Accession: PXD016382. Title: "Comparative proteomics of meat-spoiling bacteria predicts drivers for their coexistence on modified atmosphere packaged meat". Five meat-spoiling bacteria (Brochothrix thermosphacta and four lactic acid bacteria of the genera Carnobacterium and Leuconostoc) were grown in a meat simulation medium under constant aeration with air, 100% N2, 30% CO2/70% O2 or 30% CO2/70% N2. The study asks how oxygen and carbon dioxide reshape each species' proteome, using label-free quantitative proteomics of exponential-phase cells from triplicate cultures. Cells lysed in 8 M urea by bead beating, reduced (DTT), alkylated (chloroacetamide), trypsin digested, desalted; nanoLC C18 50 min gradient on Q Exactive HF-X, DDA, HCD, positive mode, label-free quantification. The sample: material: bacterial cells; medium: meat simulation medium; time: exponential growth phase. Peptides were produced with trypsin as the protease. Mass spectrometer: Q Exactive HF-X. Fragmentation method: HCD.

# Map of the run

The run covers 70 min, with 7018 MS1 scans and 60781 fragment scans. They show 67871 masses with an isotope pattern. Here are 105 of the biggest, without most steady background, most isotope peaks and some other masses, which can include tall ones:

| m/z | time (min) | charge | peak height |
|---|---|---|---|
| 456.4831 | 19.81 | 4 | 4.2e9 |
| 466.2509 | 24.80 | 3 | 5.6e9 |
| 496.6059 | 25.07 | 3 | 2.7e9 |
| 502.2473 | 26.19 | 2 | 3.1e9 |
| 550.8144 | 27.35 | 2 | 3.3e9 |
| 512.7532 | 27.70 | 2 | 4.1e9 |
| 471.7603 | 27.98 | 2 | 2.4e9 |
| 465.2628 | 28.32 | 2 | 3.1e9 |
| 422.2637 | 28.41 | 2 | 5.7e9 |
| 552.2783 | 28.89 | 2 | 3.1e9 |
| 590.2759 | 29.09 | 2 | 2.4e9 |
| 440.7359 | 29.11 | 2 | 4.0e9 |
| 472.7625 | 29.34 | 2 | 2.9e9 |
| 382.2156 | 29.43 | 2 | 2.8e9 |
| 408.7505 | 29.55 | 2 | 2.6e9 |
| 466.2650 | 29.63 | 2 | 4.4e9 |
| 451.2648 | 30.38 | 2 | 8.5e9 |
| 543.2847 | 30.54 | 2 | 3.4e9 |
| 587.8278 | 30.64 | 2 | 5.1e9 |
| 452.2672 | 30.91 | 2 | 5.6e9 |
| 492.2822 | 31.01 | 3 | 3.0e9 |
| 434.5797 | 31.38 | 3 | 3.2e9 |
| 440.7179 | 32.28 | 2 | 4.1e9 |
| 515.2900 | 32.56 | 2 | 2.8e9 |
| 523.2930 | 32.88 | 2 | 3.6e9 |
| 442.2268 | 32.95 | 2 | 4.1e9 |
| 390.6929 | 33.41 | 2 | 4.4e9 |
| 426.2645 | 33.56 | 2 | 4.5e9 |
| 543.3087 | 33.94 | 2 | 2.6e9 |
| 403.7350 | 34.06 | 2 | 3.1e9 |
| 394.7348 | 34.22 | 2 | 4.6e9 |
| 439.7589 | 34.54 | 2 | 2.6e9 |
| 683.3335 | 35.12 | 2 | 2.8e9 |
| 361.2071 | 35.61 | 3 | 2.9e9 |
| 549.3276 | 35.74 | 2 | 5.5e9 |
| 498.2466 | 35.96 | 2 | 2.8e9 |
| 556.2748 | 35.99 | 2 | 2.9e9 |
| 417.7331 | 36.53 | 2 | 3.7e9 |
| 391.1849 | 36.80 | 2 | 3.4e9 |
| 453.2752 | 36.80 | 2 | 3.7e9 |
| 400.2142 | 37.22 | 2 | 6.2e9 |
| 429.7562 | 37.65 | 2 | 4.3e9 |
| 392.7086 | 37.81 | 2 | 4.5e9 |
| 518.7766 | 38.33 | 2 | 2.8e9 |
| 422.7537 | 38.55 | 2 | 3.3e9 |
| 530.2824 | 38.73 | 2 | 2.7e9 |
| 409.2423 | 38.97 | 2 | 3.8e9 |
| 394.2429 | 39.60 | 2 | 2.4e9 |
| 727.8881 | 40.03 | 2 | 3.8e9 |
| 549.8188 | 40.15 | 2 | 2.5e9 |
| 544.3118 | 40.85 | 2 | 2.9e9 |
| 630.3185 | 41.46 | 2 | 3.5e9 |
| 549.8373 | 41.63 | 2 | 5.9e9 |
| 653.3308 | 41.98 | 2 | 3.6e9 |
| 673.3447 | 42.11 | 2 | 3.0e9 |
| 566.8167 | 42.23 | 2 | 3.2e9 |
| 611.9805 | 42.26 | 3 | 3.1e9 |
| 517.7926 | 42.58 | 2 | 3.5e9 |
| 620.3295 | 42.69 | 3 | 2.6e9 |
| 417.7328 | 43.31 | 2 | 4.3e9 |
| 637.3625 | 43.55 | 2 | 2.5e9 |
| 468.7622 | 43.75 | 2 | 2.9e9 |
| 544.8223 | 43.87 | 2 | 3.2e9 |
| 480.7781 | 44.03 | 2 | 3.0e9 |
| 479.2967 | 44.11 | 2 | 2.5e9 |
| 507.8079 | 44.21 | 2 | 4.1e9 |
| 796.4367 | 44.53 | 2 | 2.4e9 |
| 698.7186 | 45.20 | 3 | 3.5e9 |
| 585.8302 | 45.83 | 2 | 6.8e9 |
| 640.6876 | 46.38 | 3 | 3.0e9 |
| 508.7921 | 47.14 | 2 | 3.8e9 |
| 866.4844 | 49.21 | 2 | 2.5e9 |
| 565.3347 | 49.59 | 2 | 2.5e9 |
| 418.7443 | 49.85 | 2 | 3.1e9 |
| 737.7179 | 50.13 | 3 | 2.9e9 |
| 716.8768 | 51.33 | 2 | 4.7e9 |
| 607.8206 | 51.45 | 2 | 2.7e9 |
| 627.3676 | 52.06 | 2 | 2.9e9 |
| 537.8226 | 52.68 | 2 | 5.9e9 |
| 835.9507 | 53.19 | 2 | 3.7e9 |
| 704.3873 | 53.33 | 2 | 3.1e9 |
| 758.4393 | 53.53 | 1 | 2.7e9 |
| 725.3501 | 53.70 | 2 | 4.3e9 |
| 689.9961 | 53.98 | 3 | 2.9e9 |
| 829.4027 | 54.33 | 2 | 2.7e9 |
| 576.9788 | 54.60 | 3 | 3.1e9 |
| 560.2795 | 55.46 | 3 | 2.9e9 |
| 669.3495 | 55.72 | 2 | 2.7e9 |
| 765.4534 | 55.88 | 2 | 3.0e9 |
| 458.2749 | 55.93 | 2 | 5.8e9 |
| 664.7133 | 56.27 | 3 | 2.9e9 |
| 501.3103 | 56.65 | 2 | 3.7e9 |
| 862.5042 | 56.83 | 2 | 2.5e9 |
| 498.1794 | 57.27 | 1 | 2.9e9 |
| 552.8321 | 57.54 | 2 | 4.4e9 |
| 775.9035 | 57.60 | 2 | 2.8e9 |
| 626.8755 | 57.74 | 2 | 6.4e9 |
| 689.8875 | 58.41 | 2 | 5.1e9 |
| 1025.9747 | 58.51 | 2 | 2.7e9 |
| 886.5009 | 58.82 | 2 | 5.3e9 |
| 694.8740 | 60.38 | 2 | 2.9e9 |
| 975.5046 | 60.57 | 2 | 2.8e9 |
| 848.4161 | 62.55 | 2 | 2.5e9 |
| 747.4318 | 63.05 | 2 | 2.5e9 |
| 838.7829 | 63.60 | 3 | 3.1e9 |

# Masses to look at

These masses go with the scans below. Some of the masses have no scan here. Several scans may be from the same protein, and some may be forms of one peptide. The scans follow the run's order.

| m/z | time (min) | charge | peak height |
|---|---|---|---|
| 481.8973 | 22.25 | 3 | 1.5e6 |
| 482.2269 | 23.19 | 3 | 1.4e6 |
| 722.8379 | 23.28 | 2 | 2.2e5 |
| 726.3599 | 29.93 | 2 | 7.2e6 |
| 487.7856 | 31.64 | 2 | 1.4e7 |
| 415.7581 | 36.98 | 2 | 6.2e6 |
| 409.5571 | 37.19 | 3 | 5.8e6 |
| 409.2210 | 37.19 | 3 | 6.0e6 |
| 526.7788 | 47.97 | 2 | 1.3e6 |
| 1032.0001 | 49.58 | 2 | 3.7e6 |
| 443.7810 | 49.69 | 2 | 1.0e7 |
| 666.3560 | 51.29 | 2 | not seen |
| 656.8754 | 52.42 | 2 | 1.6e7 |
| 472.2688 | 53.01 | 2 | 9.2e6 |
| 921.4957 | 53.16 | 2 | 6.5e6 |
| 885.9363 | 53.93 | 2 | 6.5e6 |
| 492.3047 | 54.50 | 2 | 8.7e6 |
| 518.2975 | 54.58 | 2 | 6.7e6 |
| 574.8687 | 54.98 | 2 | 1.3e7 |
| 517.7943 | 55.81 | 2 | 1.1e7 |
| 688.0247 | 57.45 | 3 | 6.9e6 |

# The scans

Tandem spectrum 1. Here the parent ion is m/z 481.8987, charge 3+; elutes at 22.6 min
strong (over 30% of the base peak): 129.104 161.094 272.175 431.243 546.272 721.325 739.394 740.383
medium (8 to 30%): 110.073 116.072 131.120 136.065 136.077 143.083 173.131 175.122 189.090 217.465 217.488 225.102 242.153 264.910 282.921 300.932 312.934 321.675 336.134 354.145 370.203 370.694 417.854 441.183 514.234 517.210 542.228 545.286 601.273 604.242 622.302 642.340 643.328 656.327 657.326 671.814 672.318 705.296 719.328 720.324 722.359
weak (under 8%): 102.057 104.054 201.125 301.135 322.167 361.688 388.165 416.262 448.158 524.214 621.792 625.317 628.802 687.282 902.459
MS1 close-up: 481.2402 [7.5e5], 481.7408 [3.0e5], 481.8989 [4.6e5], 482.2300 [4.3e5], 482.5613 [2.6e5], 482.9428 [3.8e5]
Putative peptide: TSESHYPPNGAQR (prob. 0.99)
Peak annotations:
* 739.39 = y7
* 431.24 = y4
* 161.09 = a2
* 136.08 = imm. Y
* 642.34 = y6
* 370.20 = y7(2+)
* 354.15 = int(ESH)
* 545.29 = y5
* 705.30 = b6
* 175.12 = y1
* 110.07 = imm. H
* 189.09 = b2
* 542.23 = b5
* 672.32 = y12(2+) M+1
* 336.13 = int(ESH-H2O)
* 514.23 = a5
* 321.68 = y6(2+)
* 517.21 = int(ESHY)
* 671.81 = y12(2+)
* 902.46 = y8
* 625.32 = y6-NH3
* 361.69 = y7-NH3(2+)
* 524.21 = b5-H2O
* 687.28 = b6-H2O
* 102.06 = imm. E
* 388.17 = int(SHY)

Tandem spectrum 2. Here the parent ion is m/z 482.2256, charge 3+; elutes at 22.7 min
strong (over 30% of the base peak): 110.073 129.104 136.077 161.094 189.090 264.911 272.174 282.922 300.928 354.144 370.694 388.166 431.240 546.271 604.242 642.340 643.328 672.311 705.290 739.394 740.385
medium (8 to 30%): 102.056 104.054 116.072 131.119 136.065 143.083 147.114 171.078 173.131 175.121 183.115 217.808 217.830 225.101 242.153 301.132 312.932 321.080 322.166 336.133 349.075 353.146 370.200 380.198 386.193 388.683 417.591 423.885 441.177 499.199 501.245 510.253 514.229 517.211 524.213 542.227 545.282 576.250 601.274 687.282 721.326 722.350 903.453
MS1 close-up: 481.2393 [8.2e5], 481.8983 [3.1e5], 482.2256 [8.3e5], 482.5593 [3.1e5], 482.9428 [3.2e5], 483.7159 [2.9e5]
Relative to scan 1, the neutral mass is about 0.98 Da heavier. Recurring here: scan 1's b2, b5, b6, y1 and y4. Moved by the same mass, divided by the ion's charge: that scan's y5 to 546.27, y6 to 643.33, y6(2+) to 322.17, y7 to 740.39, y7(2+) to 370.69.
Putative peptide: TSESHYPPN(deam)GAQR (prob. 0.98)
Peak annotations:
* 546.27 = y5
* 370.69 = y7(2+)
* 740.39 = y7
* 431.24 = y4
* 643.33 = y6
* 161.09 = a2
* 110.07 = imm. H
* 136.08 = imm. Y
* 705.29 = b6
* 189.09 = b2
* 354.14 = int(ESH)
* 388.17 = int(SHY)
* 672.31 = y12(2+)
* 542.23 = b5
* 322.17 = y6(2+)
* 336.13 = int(ESH-H2O)
* 175.12 = y1
* 225.10 = int(SH)
* 524.21 = b5-H2O
* 441.18 = int(SESH)
* 102.06 = imm. E
* 171.08 = b2-H2O
* 353.15 = b6(2+)
* 514.23 = a5
* 517.21 = int(ESHY)
* 301.13 = int(HY)
* 687.28 = b6-H2O
* 499.20 = b9-NH3(2+)

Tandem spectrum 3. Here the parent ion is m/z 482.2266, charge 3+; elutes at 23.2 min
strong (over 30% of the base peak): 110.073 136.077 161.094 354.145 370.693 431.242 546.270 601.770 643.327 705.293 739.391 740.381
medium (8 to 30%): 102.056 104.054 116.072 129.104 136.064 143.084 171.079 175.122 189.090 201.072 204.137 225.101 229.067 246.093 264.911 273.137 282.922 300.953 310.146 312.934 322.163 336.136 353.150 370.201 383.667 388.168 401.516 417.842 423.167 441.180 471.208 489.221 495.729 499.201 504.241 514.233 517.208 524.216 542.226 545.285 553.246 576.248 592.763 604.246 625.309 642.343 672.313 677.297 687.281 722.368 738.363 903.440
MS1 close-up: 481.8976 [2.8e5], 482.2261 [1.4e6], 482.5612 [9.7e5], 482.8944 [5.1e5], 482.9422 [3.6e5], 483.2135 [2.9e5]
Same precursor as scan 2 and at about the same time. Recurring here: scan 2's y1, y4, y5, y6, y6(2+), y7, y7(2+) and y12(2+).
Putative peptide: TSESHYPPN(deam)GAQR (prob. 0.98)
Peak annotations:
* 546.27 = y5
* 643.33 = y6
* 370.69 = y7(2+)
* 431.24 = y4
* 740.38 = y7
* 161.09 = a2
* 136.08 = imm. Y
* 705.29 = b6
* 110.07 = imm. H
* 354.15 = int(ESH)
* 189.09 = b2
* 542.23 = b5
* 441.18 = int(SESH)
* 322.16 = y6(2+)
* 524.22 = b5-H2O
* 388.17 = int(SHY)
* 225.10 = int(SH)
* 903.44 = y8
* 514.23 = a5
* 672.31 = y12(2+)
* 175.12 = y1
* 336.14 = int(ESH-H2O)
* 171.08 = b2-H2O
* 687.28 = b6-H2O
* 517.21 = int(ESHY)
* 353.15 = b6(2+)
* 310.15 = int(PPN(deam))
* 499.20 = b9-NH3(2+)
* 677.30 = a6
* 102.06 = imm. E

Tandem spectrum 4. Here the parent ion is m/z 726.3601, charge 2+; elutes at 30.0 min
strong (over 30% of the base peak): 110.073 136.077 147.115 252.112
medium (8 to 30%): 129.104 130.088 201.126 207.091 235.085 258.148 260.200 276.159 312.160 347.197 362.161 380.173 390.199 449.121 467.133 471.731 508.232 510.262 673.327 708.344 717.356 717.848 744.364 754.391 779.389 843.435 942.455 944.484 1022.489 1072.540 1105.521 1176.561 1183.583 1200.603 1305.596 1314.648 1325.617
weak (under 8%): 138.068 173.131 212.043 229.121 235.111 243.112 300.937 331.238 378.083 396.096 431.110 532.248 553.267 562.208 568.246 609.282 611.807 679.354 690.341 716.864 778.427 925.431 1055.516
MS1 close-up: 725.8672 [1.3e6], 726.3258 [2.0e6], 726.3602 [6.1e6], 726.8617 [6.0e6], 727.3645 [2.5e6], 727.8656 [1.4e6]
Putative peptide: HNQQTVAYYAEK (prob. 0.99)
Peak annotations:
* 110.07 = imm. H
* 252.11 = b2
* 136.08 = imm. Y
* 147.12 = y1
* 717.85 = prec-NH3(2+)
* 347.20 = y3
* 942.46 = b8
* 129.10 = y1-H2O
* 779.39 = b7
* 510.26 = y4
* 1200.60 = y10
* 1314.65 = y11
* 744.36 = y6
* 258.15 = y2-H2O
* 276.16 = y2
* 673.33 = y5
* 717.36 = prec-H2O(2+)
* 944.48 = y8
* 362.16 = b3-H2O
* 130.09 = y1-NH3
* 1072.54 = y9
* 1105.52 = b9
* 201.13 = int(TV)
* 390.20 = b7(2+)
* 380.17 = b3
* 508.23 = b4
* 235.09 = b2-NH3
* 843.44 = y7
* 1183.58 = y10-NH3
* 1305.60 = b11
* 1176.56 = b10
* 471.73 = b8(2+)
* 690.34 = b6-H2O
* 553.27 = b9(2+)
* 243.11 = int(NQ)
* 235.11 = int(AY)
* 173.13 = int(TV-CO)
* 1055.52 = y9-NH3
* 925.43 = b8-NH3
* 609.28 = b5

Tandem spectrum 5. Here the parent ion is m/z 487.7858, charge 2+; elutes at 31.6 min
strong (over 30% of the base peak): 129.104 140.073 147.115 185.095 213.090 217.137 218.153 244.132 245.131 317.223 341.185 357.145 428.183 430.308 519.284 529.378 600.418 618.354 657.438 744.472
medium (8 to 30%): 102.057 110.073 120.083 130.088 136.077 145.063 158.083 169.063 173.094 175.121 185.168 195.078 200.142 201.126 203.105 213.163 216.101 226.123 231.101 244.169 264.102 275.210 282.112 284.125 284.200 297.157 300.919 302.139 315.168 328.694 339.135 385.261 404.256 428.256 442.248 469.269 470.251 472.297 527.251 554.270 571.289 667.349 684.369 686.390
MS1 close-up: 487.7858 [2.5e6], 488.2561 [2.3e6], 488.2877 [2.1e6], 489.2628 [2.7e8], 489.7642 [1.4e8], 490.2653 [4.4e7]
Putative peptide: ETSGAVIVAK (prob. 0.99)
Peak annotations:
* 129.10 = y1-H2O
* 218.15 = y2
* 147.12 = y1
* 529.38 = y5
* 317.22 = y3
* 744.47 = y8
* 430.31 = y4
* 657.44 = y7
* 357.15 = b4-H2O
* 600.42 = y6
* 428.18 = b5-H2O
* 213.09 = b2-H2O
* 130.09 = y1-NH3
* 203.11 = a2
* 201.13 = y2-NH3
* 102.06 = a1
* 145.06 = int(SG)
* 200.14 = y2-H2O
* 216.10 = int(SGA)
* 527.25 = b6-H2O
* 315.17 = int(SGAV)
* 213.16 = int(VI)
* 231.10 = b2
* 185.17 = int(VI-CO)
* 284.20 = int(AVI)

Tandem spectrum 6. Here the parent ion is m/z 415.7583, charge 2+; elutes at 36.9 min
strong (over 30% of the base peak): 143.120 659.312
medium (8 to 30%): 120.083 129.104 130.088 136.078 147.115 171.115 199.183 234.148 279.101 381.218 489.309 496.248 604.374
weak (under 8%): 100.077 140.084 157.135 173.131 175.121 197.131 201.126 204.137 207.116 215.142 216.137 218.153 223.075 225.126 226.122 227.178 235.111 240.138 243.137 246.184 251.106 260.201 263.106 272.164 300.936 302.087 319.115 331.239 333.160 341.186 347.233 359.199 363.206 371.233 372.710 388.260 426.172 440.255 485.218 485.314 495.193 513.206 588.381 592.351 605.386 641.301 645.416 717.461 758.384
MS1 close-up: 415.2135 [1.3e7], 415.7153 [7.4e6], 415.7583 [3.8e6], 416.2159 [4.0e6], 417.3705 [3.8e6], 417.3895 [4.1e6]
Putative peptide: ELVTGIAK (prob. 0.90)
Peak annotations:
* 147.12 = y1
* 129.10 = y1-H2O
* 489.31 = y5
* 130.09 = y1-NH3
* 588.38 = y6
* 388.26 = y4
* 215.14 = a2
* 218.15 = y2
* 201.13 = y2-NH3
* 371.23 = y4-NH3
* 243.14 = b2
* 225.13 = b2-H2O
* 331.24 = y3
Likely co-fragmented peptide: AVYDFSK/2 at m/z 415.21, with b2 171.12, y2 234.15, y3 381.22, y4 496.25, y5 659.31, y6 758.38

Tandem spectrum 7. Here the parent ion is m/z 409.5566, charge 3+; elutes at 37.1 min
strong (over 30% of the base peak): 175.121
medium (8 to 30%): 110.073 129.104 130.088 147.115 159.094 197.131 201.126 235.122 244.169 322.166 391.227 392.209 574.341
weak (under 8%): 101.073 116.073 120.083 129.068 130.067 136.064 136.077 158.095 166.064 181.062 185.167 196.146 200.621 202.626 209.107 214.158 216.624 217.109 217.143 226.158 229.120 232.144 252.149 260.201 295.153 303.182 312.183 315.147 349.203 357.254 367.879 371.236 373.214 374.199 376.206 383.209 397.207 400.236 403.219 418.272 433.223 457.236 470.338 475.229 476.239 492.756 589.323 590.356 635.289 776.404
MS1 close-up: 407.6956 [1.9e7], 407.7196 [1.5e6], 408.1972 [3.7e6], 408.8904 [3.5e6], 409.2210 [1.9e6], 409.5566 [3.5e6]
Putative peptide: QLAHSDWQIK selected as M+1 (prob. 0.99)
Peak annotations:
* 129.10 = y1-H2O
* 147.12 = y1
* 110.07 = imm. H
* 130.09 = y1-NH3
* 159.09 = imm. W
* 574.34 = y4
* 776.40 = y6
* 403.22 = prec-H2O(3+)
* 635.29 = b6-NH3
* 101.07 = a1
* 260.20 = y2
* 371.24 = y3-NH3
* 433.22 = b4-NH3
* 216.62 = b4-H2O(2+)
* 457.24 = y7(2+)
* 492.76 = y8(2+)
* 214.16 = a2

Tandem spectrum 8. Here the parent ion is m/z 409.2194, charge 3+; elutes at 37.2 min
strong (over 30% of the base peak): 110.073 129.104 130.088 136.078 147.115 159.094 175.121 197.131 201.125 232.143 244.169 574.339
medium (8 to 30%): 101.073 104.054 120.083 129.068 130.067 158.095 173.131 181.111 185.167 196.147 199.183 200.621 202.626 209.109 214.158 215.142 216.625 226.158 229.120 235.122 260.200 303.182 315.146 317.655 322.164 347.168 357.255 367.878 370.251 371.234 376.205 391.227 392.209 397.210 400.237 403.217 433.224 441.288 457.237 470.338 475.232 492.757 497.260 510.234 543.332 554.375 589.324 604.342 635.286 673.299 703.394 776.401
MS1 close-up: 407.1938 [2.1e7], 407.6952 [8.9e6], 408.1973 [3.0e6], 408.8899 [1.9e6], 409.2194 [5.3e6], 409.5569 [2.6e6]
Putative peptide: QLAHSDWQIK (prob. 0.99)
Peak annotations:
* 129.10 = y1-H2O
* 147.12 = y1
* 110.07 = imm. H
* 130.09 = y1-NH3
* 574.34 = y4
* 159.09 = imm. W
* 776.40 = y6
* 635.29 = b6-NH3
* 403.22 = prec-H2O(3+)
* 101.07 = a1
* 457.24 = y7(2+)
* 260.20 = y2
* 371.23 = y3-NH3
* 492.76 = y8(2+)
* 433.22 = b4-NH3
* 216.63 = b4-H2O(2+)
* 214.16 = a2
* 317.66 = b6-H2O(2+)
* 370.25 = y3-H2O

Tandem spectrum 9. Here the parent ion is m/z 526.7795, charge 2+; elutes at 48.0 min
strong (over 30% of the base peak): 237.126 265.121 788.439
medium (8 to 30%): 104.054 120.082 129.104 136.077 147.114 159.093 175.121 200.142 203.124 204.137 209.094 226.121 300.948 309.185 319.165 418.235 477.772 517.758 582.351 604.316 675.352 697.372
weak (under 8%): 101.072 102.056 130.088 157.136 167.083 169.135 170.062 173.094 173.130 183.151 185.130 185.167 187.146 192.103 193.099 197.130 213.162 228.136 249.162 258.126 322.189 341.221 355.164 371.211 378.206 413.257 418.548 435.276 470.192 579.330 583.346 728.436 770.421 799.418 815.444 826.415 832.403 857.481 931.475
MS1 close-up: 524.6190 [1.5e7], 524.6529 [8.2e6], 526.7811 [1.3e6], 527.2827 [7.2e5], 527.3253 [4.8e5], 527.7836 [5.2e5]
Putative peptide: TYLAWVN(deam)GK (prob. 0.99)
Peak annotations:
* 237.13 = a2
* 265.12 = b2
* 788.44 = y7
* 319.17 = y3
* 675.35 = y6
* 604.32 = y5
* 136.08 = imm. Y
* 129.10 = y1-H2O
* 204.14 = y2
* 418.24 = y4
* 147.11 = y1
* 159.09 = imm. W
* 157.14 = int(LA-CO)
* 832.40 = b7-NH3
* 130.09 = y1-NH3
* 258.13 = int(AW)
* 185.13 = int(LA)
* 371.21 = int(LAW)
* 378.21 = b3

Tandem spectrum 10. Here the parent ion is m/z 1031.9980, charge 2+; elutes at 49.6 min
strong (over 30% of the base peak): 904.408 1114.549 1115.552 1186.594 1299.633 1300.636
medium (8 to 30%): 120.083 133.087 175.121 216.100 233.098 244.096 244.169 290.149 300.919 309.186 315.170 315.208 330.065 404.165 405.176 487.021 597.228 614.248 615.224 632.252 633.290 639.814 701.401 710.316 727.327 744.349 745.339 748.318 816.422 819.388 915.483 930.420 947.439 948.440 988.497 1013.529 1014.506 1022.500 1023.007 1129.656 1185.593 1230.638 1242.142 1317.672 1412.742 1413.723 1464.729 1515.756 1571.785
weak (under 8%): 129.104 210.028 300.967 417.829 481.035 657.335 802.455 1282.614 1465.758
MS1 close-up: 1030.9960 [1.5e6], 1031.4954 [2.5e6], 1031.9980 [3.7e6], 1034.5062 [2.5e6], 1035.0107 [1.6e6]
Putative peptide: MTGNSGTINAPIGVDLDDDR selected as M+2 (prob. 0.98)
Peak annotations:
* 1115.55 = y10 M+1
* 1114.55 = y10
* 1300.64 = y12 M+1
* 1186.59 = y11 M+1
* 1299.63 = y12
* 904.41 = y8
* 175.12 = y1
* 290.15 = y2
* 748.32 = y6
* 1185.59 = y11
* 633.29 = y5
* 948.44 = b10 M+1
* 405.18 = y3
* 947.44 = b10
* 930.42 = b10-NH3
* 404.17 = b4
* 744.35 = b8-H2O
* 233.10 = b2
* 1282.61 = y12-NH3

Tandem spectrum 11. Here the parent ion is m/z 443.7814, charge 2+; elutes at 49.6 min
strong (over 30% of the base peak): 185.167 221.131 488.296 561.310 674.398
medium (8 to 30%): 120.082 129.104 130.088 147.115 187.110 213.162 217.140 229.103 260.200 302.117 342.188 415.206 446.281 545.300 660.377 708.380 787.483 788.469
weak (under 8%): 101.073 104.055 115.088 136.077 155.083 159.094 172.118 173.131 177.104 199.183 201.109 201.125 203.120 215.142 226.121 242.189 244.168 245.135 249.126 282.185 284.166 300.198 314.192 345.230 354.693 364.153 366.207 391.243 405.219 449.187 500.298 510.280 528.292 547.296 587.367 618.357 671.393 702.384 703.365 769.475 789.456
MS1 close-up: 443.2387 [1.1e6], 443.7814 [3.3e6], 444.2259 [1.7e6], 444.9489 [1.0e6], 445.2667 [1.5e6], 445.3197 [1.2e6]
Putative peptide: VLSVPMIK (prob. 0.99)
Peak annotations:
* 185.17 = a2
* 488.30 = y4
* 674.40 = y6
* 213.16 = b2
* 260.20 = y2
* 787.48 = y7
* 229.10 = int(PM)
* 147.12 = y1
* 342.19 = int(PMI)
* 217.14 = int(MI-CO)
* 129.10 = y1-H2O
* 187.11 = int(SV)
* 415.21 = int(SVPM)
* 130.09 = y1-NH3
* 587.37 = y5
* 173.13 = int(LS-CO)
* 282.19 = b3-H2O
* 245.14 = int(MI)
* 104.06 = imm. M
* 284.17 = int(SVP)
* 201.13 = int(LS)
* 769.48 = y7-H2O
* 201.11 = int(PM-CO)
* 300.20 = b3
* 391.24 = y3
* 242.19 = y2-H2O

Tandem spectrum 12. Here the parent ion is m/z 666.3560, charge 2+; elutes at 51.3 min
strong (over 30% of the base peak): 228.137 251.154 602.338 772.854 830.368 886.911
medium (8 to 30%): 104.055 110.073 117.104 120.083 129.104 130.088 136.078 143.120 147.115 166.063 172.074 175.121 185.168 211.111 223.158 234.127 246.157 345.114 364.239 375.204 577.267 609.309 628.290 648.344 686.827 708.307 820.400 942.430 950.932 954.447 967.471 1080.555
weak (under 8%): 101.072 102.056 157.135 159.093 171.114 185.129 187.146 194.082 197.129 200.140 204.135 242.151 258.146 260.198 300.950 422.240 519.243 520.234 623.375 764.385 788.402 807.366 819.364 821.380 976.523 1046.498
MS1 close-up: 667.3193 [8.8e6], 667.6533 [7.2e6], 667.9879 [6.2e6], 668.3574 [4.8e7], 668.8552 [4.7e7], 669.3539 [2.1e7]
Putative peptide: LHLFGLMNEEK selected as M+1 (prob. 0.99)
Peak annotations:
* 251.15 = b2
* 129.10 = y1-H2O
* 364.24 = b3
* 1080.56 = y9
* 147.12 = y1
* 967.47 = y8
* 120.08 = imm. F
* 110.07 = imm. H
* 223.16 = a2
* 130.09 = y1-NH3
* 820.40 = y7
* 104.06 = imm. M
* 609.31 = y10(2+)
* 102.06 = imm. E
* 258.15 = y2-H2O
* 519.24 = y4

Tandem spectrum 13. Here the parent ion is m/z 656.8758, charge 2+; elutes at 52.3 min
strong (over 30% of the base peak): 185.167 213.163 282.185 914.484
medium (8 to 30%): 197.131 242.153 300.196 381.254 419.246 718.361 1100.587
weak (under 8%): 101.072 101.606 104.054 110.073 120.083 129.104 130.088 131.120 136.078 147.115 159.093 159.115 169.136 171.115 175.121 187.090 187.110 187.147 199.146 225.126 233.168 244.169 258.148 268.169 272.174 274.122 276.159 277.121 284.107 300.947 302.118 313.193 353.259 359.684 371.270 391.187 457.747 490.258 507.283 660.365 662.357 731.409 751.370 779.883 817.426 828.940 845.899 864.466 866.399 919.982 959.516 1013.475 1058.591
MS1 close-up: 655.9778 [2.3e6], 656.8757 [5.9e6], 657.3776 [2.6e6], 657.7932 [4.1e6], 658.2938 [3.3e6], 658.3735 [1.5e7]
Putative peptide: IVSVPVPSDFPR (prob. 0.99)
Peak annotations:
* 914.48 = y8
* 282.19 = b3-H2O
* 185.17 = a2
* 213.16 = b2
* 718.36 = y6
* 1100.59 = y10
* 300.20 = b3
* 381.25 = b4-H2O
* 419.25 = y3
* 197.13 = int(VP)
* 120.08 = imm. F
* 169.14 = int(VP-CO)
* 159.12 = int(VS-CO)
* 359.68 = y6(2+)
* 457.75 = y8(2+)
* 187.11 = int(VS)
* 272.17 = y2
* 817.43 = y7
* 175.12 = y1
* 507.28 = y9(2+)

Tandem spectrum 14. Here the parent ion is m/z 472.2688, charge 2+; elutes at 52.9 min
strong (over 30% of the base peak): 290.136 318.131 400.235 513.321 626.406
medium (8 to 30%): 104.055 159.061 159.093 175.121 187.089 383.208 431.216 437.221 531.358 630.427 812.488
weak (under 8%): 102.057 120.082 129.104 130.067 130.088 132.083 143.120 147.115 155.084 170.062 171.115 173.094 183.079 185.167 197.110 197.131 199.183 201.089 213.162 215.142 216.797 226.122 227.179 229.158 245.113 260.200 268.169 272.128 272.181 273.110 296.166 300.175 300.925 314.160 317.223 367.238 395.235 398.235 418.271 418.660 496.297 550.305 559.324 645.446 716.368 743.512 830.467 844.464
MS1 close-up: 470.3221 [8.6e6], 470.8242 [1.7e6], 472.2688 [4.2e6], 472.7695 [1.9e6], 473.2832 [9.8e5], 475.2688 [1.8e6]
Putative peptide: MWLLPQR (prob. 0.99)
Peak annotations:
* 626.41 = y5
* 290.14 = a2
* 400.24 = y3
* 318.13 = b2
* 513.32 = y4
* 104.06 = imm. M
* 812.49 = y6
* 175.12 = y1
* 431.22 = b3
* 383.21 = y3-NH3
* 159.09 = imm. W
* 199.18 = int(LL-CO)
* 398.24 = y6-NH3(2+)
* 272.18 = int(WL-CO)
* 300.18 = int(WL)
* 227.18 = int(LL)
* 226.12 = int(PQ)
* 496.30 = y4-NH3

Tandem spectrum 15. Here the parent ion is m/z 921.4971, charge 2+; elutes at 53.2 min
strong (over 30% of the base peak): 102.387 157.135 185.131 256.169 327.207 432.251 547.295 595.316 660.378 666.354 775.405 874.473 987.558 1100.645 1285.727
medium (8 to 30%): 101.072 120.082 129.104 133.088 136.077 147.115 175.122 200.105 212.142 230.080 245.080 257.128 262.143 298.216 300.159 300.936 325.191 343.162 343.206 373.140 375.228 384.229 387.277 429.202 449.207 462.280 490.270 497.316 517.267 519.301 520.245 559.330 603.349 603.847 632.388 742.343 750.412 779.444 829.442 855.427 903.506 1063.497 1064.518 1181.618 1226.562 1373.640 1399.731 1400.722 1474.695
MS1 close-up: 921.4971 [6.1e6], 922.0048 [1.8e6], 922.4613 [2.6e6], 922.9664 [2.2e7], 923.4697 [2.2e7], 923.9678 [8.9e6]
Putative peptide: AIDEQGQLLVDTGDVIR (prob. 0.99)
Peak annotations:
* 775.41 = y7
* 987.56 = y9
* 874.47 = y8
* 660.38 = y6
* 185.13 = b2
* 1285.73 = y12
* 1100.65 = y10
* 157.14 = a2
* 300.16 = b3
* 559.33 = y5
* 373.14 = int(DEQ)
* 175.12 = y1
* 101.07 = imm. Q
* 429.20 = b4
* 855.43 = b8
* 742.34 = b7
* 387.28 = y3

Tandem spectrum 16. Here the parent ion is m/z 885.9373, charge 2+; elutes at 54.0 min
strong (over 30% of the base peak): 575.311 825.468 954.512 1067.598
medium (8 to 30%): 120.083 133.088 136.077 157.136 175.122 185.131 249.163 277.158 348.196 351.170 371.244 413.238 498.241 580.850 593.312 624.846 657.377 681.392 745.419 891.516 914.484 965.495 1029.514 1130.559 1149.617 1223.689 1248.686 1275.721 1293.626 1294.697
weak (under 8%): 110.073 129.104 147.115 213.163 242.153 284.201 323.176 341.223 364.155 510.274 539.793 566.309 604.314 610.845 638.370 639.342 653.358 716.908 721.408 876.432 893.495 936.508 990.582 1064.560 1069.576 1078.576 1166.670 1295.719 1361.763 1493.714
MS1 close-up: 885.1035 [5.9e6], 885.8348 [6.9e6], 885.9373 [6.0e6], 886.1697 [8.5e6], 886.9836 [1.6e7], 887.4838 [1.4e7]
Putative peptide: LYAEYTDGSFLTAYR selected as M+1 (prob. 0.98)
Peak annotations:
* 249.16 = a2
* 277.16 = b2
* 120.08 = imm. F
* 136.08 = imm. Y
* 1130.56 = y10
* 175.12 = y1
* 914.48 = y8
* 1293.63 = y11
* 348.20 = b3
* 1029.51 = y9
* 510.27 = y4
* 1493.71 = y13
* 876.43 = prec-H2O(2+)

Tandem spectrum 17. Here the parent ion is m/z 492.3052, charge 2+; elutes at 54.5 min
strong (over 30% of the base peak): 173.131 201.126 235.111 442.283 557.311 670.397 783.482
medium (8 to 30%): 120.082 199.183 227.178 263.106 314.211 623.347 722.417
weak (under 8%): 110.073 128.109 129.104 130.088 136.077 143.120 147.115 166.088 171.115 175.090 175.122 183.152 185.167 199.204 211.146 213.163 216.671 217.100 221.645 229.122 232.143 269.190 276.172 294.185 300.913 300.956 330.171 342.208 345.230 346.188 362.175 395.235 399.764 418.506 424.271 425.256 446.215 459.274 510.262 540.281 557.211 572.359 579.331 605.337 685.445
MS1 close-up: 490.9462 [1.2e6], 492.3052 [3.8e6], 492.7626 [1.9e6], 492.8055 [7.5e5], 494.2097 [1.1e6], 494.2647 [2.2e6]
Putative peptide: SLIIDPLGR (prob. 0.99)
Peak annotations:
* 442.28 = y4
* 173.13 = a2
* 201.13 = b2
* 670.40 = y6
* 557.31 = y5
* 783.48 = y7
* 199.18 = int(LI-CO)
* 314.21 = b3
* 227.18 = int(LI)
* 342.21 = int(IID)
* 175.12 = y1
* 425.26 = y4-NH3
* 229.12 = int(ID)
* 221.65 = y4(2+)
* 183.15 = int(PL-CO)
* 143.12 = int(LG-CO)
* 232.14 = y2
* 424.27 = y4-H2O
* 171.12 = int(LG)
* 540.28 = y5-NH3
* 211.15 = int(PL)
* 345.23 = y3
Likely co-fragmented peptide: DFVLDTFK/2 at m/z 492.76, with y1 147.12, b2 263.11, y2 294.19, b3 362.18, y3 395.24, y4 510.26, y5 623.35, y6 722.42

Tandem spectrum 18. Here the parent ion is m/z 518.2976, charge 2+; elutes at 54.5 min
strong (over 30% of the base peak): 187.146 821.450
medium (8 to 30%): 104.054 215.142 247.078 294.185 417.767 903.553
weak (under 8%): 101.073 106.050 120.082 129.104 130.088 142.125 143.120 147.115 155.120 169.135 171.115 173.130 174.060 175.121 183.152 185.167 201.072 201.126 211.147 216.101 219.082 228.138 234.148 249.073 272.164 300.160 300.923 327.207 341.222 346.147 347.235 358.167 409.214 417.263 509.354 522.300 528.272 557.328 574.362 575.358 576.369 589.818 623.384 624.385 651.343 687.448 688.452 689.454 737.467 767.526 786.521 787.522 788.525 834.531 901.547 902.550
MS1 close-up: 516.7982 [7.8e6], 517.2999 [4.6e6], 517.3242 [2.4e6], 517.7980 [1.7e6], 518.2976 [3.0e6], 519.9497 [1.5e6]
Putative peptide: TIGIELDFK (prob. 0.99)
Peak annotations:
* 187.15 = a2
* 821.45 = y7
* 294.19 = y2
* 215.14 = b2
* 651.34 = y5
* 129.10 = y1-H2O
* 147.12 = y1
* 143.12 = int(IG-CO)
* 409.21 = y3
* 120.08 = imm. F
* 522.30 = y4
* 171.12 = int(IG)
* 300.16 = int(GIE)
* 272.16 = b3
* 130.09 = y1-NH3
* 358.17 = int(ELD)
Likely co-fragmented peptide: MDVINLISK/2 at m/z 516.80, with y2 234.15, b2 247.08, b3 346.15, y3 347.24, y5 574.36, y6 687.45, y7 786.52, y8 901.55

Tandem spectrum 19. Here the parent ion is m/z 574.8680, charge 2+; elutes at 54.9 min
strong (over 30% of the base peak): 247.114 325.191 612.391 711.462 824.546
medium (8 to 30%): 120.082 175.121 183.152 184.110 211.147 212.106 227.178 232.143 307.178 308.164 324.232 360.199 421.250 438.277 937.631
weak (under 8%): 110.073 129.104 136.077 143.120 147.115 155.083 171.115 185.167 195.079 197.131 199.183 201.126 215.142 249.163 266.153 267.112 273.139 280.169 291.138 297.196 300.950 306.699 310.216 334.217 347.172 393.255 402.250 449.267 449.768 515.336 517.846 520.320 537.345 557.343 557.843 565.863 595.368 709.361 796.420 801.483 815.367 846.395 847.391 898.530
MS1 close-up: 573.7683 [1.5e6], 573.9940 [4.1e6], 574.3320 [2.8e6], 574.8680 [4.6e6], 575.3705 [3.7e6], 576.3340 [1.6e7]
Putative peptide: NPIIVPILNR (prob. 0.99)
Peak annotations:
* 612.39 = y5
* 824.55 = y7
* 711.46 = y6
* 325.19 = b3
* 308.16 = b3-NH3
* 212.11 = b2
* 438.28 = b4
* 937.63 = y8
* 211.15 = int(PI)
* 183.15 = int(PI-CO)
* 421.25 = b4-NH3
* 175.12 = y1
* 227.18 = int(II)
* 324.23 = int(PII)
* 307.18 = b3-H2O
* 184.11 = a2
* 197.13 = int(VP)
* 199.18 = int(II-CO)
* 310.22 = int(IVP)
* 306.70 = y5(2+)
* 195.08 = b2-NH3
* 595.37 = y5-NH3
* 297.20 = a3
* 565.86 = prec-H2O(2+)
* 520.32 = b5-NH3
* 517.85 = y9(2+)
* 402.25 = y3
* 537.35 = b5
* 515.34 = y4

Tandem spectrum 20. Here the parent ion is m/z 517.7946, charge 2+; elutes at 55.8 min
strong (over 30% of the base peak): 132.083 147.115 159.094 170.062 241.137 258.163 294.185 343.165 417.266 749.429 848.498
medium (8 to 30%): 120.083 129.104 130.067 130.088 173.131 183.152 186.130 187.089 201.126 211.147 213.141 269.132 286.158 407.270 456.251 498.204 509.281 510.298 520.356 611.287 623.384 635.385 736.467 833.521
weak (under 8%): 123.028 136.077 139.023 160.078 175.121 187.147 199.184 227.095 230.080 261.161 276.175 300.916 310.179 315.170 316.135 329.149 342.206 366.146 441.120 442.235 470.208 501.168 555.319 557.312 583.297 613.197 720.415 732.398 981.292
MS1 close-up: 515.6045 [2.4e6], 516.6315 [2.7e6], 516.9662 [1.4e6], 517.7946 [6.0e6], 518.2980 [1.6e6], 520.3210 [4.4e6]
Putative peptide: WVNDLLFK (prob. 0.99)
Peak annotations:
* 159.09 = imm. W
* 258.16 = a2
* 749.43 = y6
* 848.50 = y7
* 294.19 = y2
* 147.12 = y1
* 343.17 = int(NDL)
* 129.10 = y1-H2O
* 407.27 = y3
* 120.08 = imm. F
* 520.36 = y4
* 456.25 = int(NDLL)
* 130.09 = y1-NH3
* 635.39 = y5
* 498.20 = b4-NH3
* 509.28 = prec-NH3(2+)
* 286.16 = b2
* 611.29 = b5-NH3
* 261.16 = int(LF)
* 230.08 = int(ND)
* 329.15 = int(VND)
* 276.18 = y2-H2O
* 442.24 = int(VNDL)
* 732.40 = y6-NH3
* 342.21 = int(DLL)

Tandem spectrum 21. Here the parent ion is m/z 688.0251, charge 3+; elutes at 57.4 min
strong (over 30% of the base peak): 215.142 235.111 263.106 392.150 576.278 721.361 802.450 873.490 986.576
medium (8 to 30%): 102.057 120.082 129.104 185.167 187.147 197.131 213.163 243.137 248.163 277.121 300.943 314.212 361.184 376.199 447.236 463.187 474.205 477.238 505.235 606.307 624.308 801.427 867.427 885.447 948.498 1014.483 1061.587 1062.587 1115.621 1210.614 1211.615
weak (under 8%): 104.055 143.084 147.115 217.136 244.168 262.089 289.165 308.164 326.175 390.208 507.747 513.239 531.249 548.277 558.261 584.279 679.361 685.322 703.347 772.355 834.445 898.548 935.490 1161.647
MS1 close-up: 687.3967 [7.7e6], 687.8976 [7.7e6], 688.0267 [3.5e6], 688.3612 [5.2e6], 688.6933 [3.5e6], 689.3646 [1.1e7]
Putative peptide: MMLHATSIELTIPFGGDTK (prob. 0.99)
Peak annotations:
* 721.36 = y7
* 1014.48 = b9
* 474.21 = int(PFGGD)
* 361.18 = y7(2+)
* 477.24 = y5
* 1211.62 = b11-H2O M+1
* 248.16 = y2
* 1210.61 = b11-H2O
* 120.08 = imm. F
* 102.06 = imm. E
* 129.10 = y1-H2O
* 624.31 = y6
* 885.45 = b8
* 867.43 = b8-H2O
* 606.31 = y6-H2O
* 147.12 = y1
* 104.06 = imm. M
* 935.49 = y9
* 685.32 = b6
* 834.45 = y8
* 703.35 = y7-H2O
* 772.36 = b7
* 513.24 = b4
* 584.28 = b5
* 507.75 = b9(2+)

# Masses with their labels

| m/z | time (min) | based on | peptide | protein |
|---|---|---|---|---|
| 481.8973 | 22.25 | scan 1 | TSESHYPPNGAQR | RNA pseudouridylate synthase (A0AB35FWI0) |
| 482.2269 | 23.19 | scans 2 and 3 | TSESHYPPN(deam)GAQR | RNA pseudouridylate synthase (A0AB35FWI0) |
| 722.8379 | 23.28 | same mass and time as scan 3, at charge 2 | TSESHYPPN(deam)GAQR | RNA pseudouridylate synthase (A0AB35FWI0) |
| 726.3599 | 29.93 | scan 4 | HNQQTVAYYAEK | Carbon-nitrogen family hydrolase (A0AB35FZA6) |
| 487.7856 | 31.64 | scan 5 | ETSGAVIVAK | RNA pseudouridylate synthase (A0AB35FWI0) |
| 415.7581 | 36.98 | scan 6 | ELVTGIAK | birA |
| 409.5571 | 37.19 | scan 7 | QLAHSDWQIK selected as M+1 | birA |
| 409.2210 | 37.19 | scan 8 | QLAHSDWQIK | birA |
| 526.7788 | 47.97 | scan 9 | TYLAWVN(deam)GK | RNA pseudouridylate synthase (A0AB35FWI0) |
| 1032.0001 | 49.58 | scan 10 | MTGNSGTINAPIGVDLDDDR selected as M+2 | RNA pseudouridylate synthase (A0AB35FWI0) |
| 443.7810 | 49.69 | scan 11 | VLSVPMIK | birA |
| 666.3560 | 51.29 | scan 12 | LHLFGLMNEEK selected as M+1 | Carbon-nitrogen family hydrolase (A0AB35FZA6) |
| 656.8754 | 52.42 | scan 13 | IVSVPVPSDFPR | RNA pseudouridylate synthase (A0AB35FWI0) |
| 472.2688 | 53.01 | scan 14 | MWLLPQR | RNA pseudouridylate synthase (A0AB35FWI0) |
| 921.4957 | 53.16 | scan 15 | AIDEQGQLLVDTGDVIR | birA |
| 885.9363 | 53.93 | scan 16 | LYAEYTDGSFLTAYR selected as M+1 | birA |
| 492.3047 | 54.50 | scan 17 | SLIIDPLGR | Carbon-nitrogen family hydrolase (A0AB35FZA6) |
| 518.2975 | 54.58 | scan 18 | TIGIELDFK | birA |
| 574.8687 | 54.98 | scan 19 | NPIIVPILNR | RNA pseudouridylate synthase (A0AB35FWI0) |
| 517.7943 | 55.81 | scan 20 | WVNDLLFK | birA |
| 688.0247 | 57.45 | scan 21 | MMLHATSIELTIPFGGDTK | RNA pseudouridylate synthase (A0AB35FWI0) |

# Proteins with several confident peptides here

- Scans 1, 2, 3, 5, 9, 10, 13, 14, 19 and 21: 8 peptides of RNA pseudouridylate synthase (KII88_00110, A0AB35FWI0). These scans cover residues 26-32, 73-85, 148-167, 177-205 and 271-301 of its 306 residues.
- Scans 4, 12 and 17: 3 peptides of Carbon-nitrogen family hydrolase (KII88_03945, A0AB35FZA6). These scans cover residues 19-30, 113-123 and 214-222 of its 263 residues.
- Scans 6, 7, 8, 11, 15, 16, 18 and 20: 7 peptides of Bifunctional ligase/repressor BirA (birA, A0ABS7V111). These scans cover residues 64-81, 166-182, 252-266 and 283-307 of its 326 residues.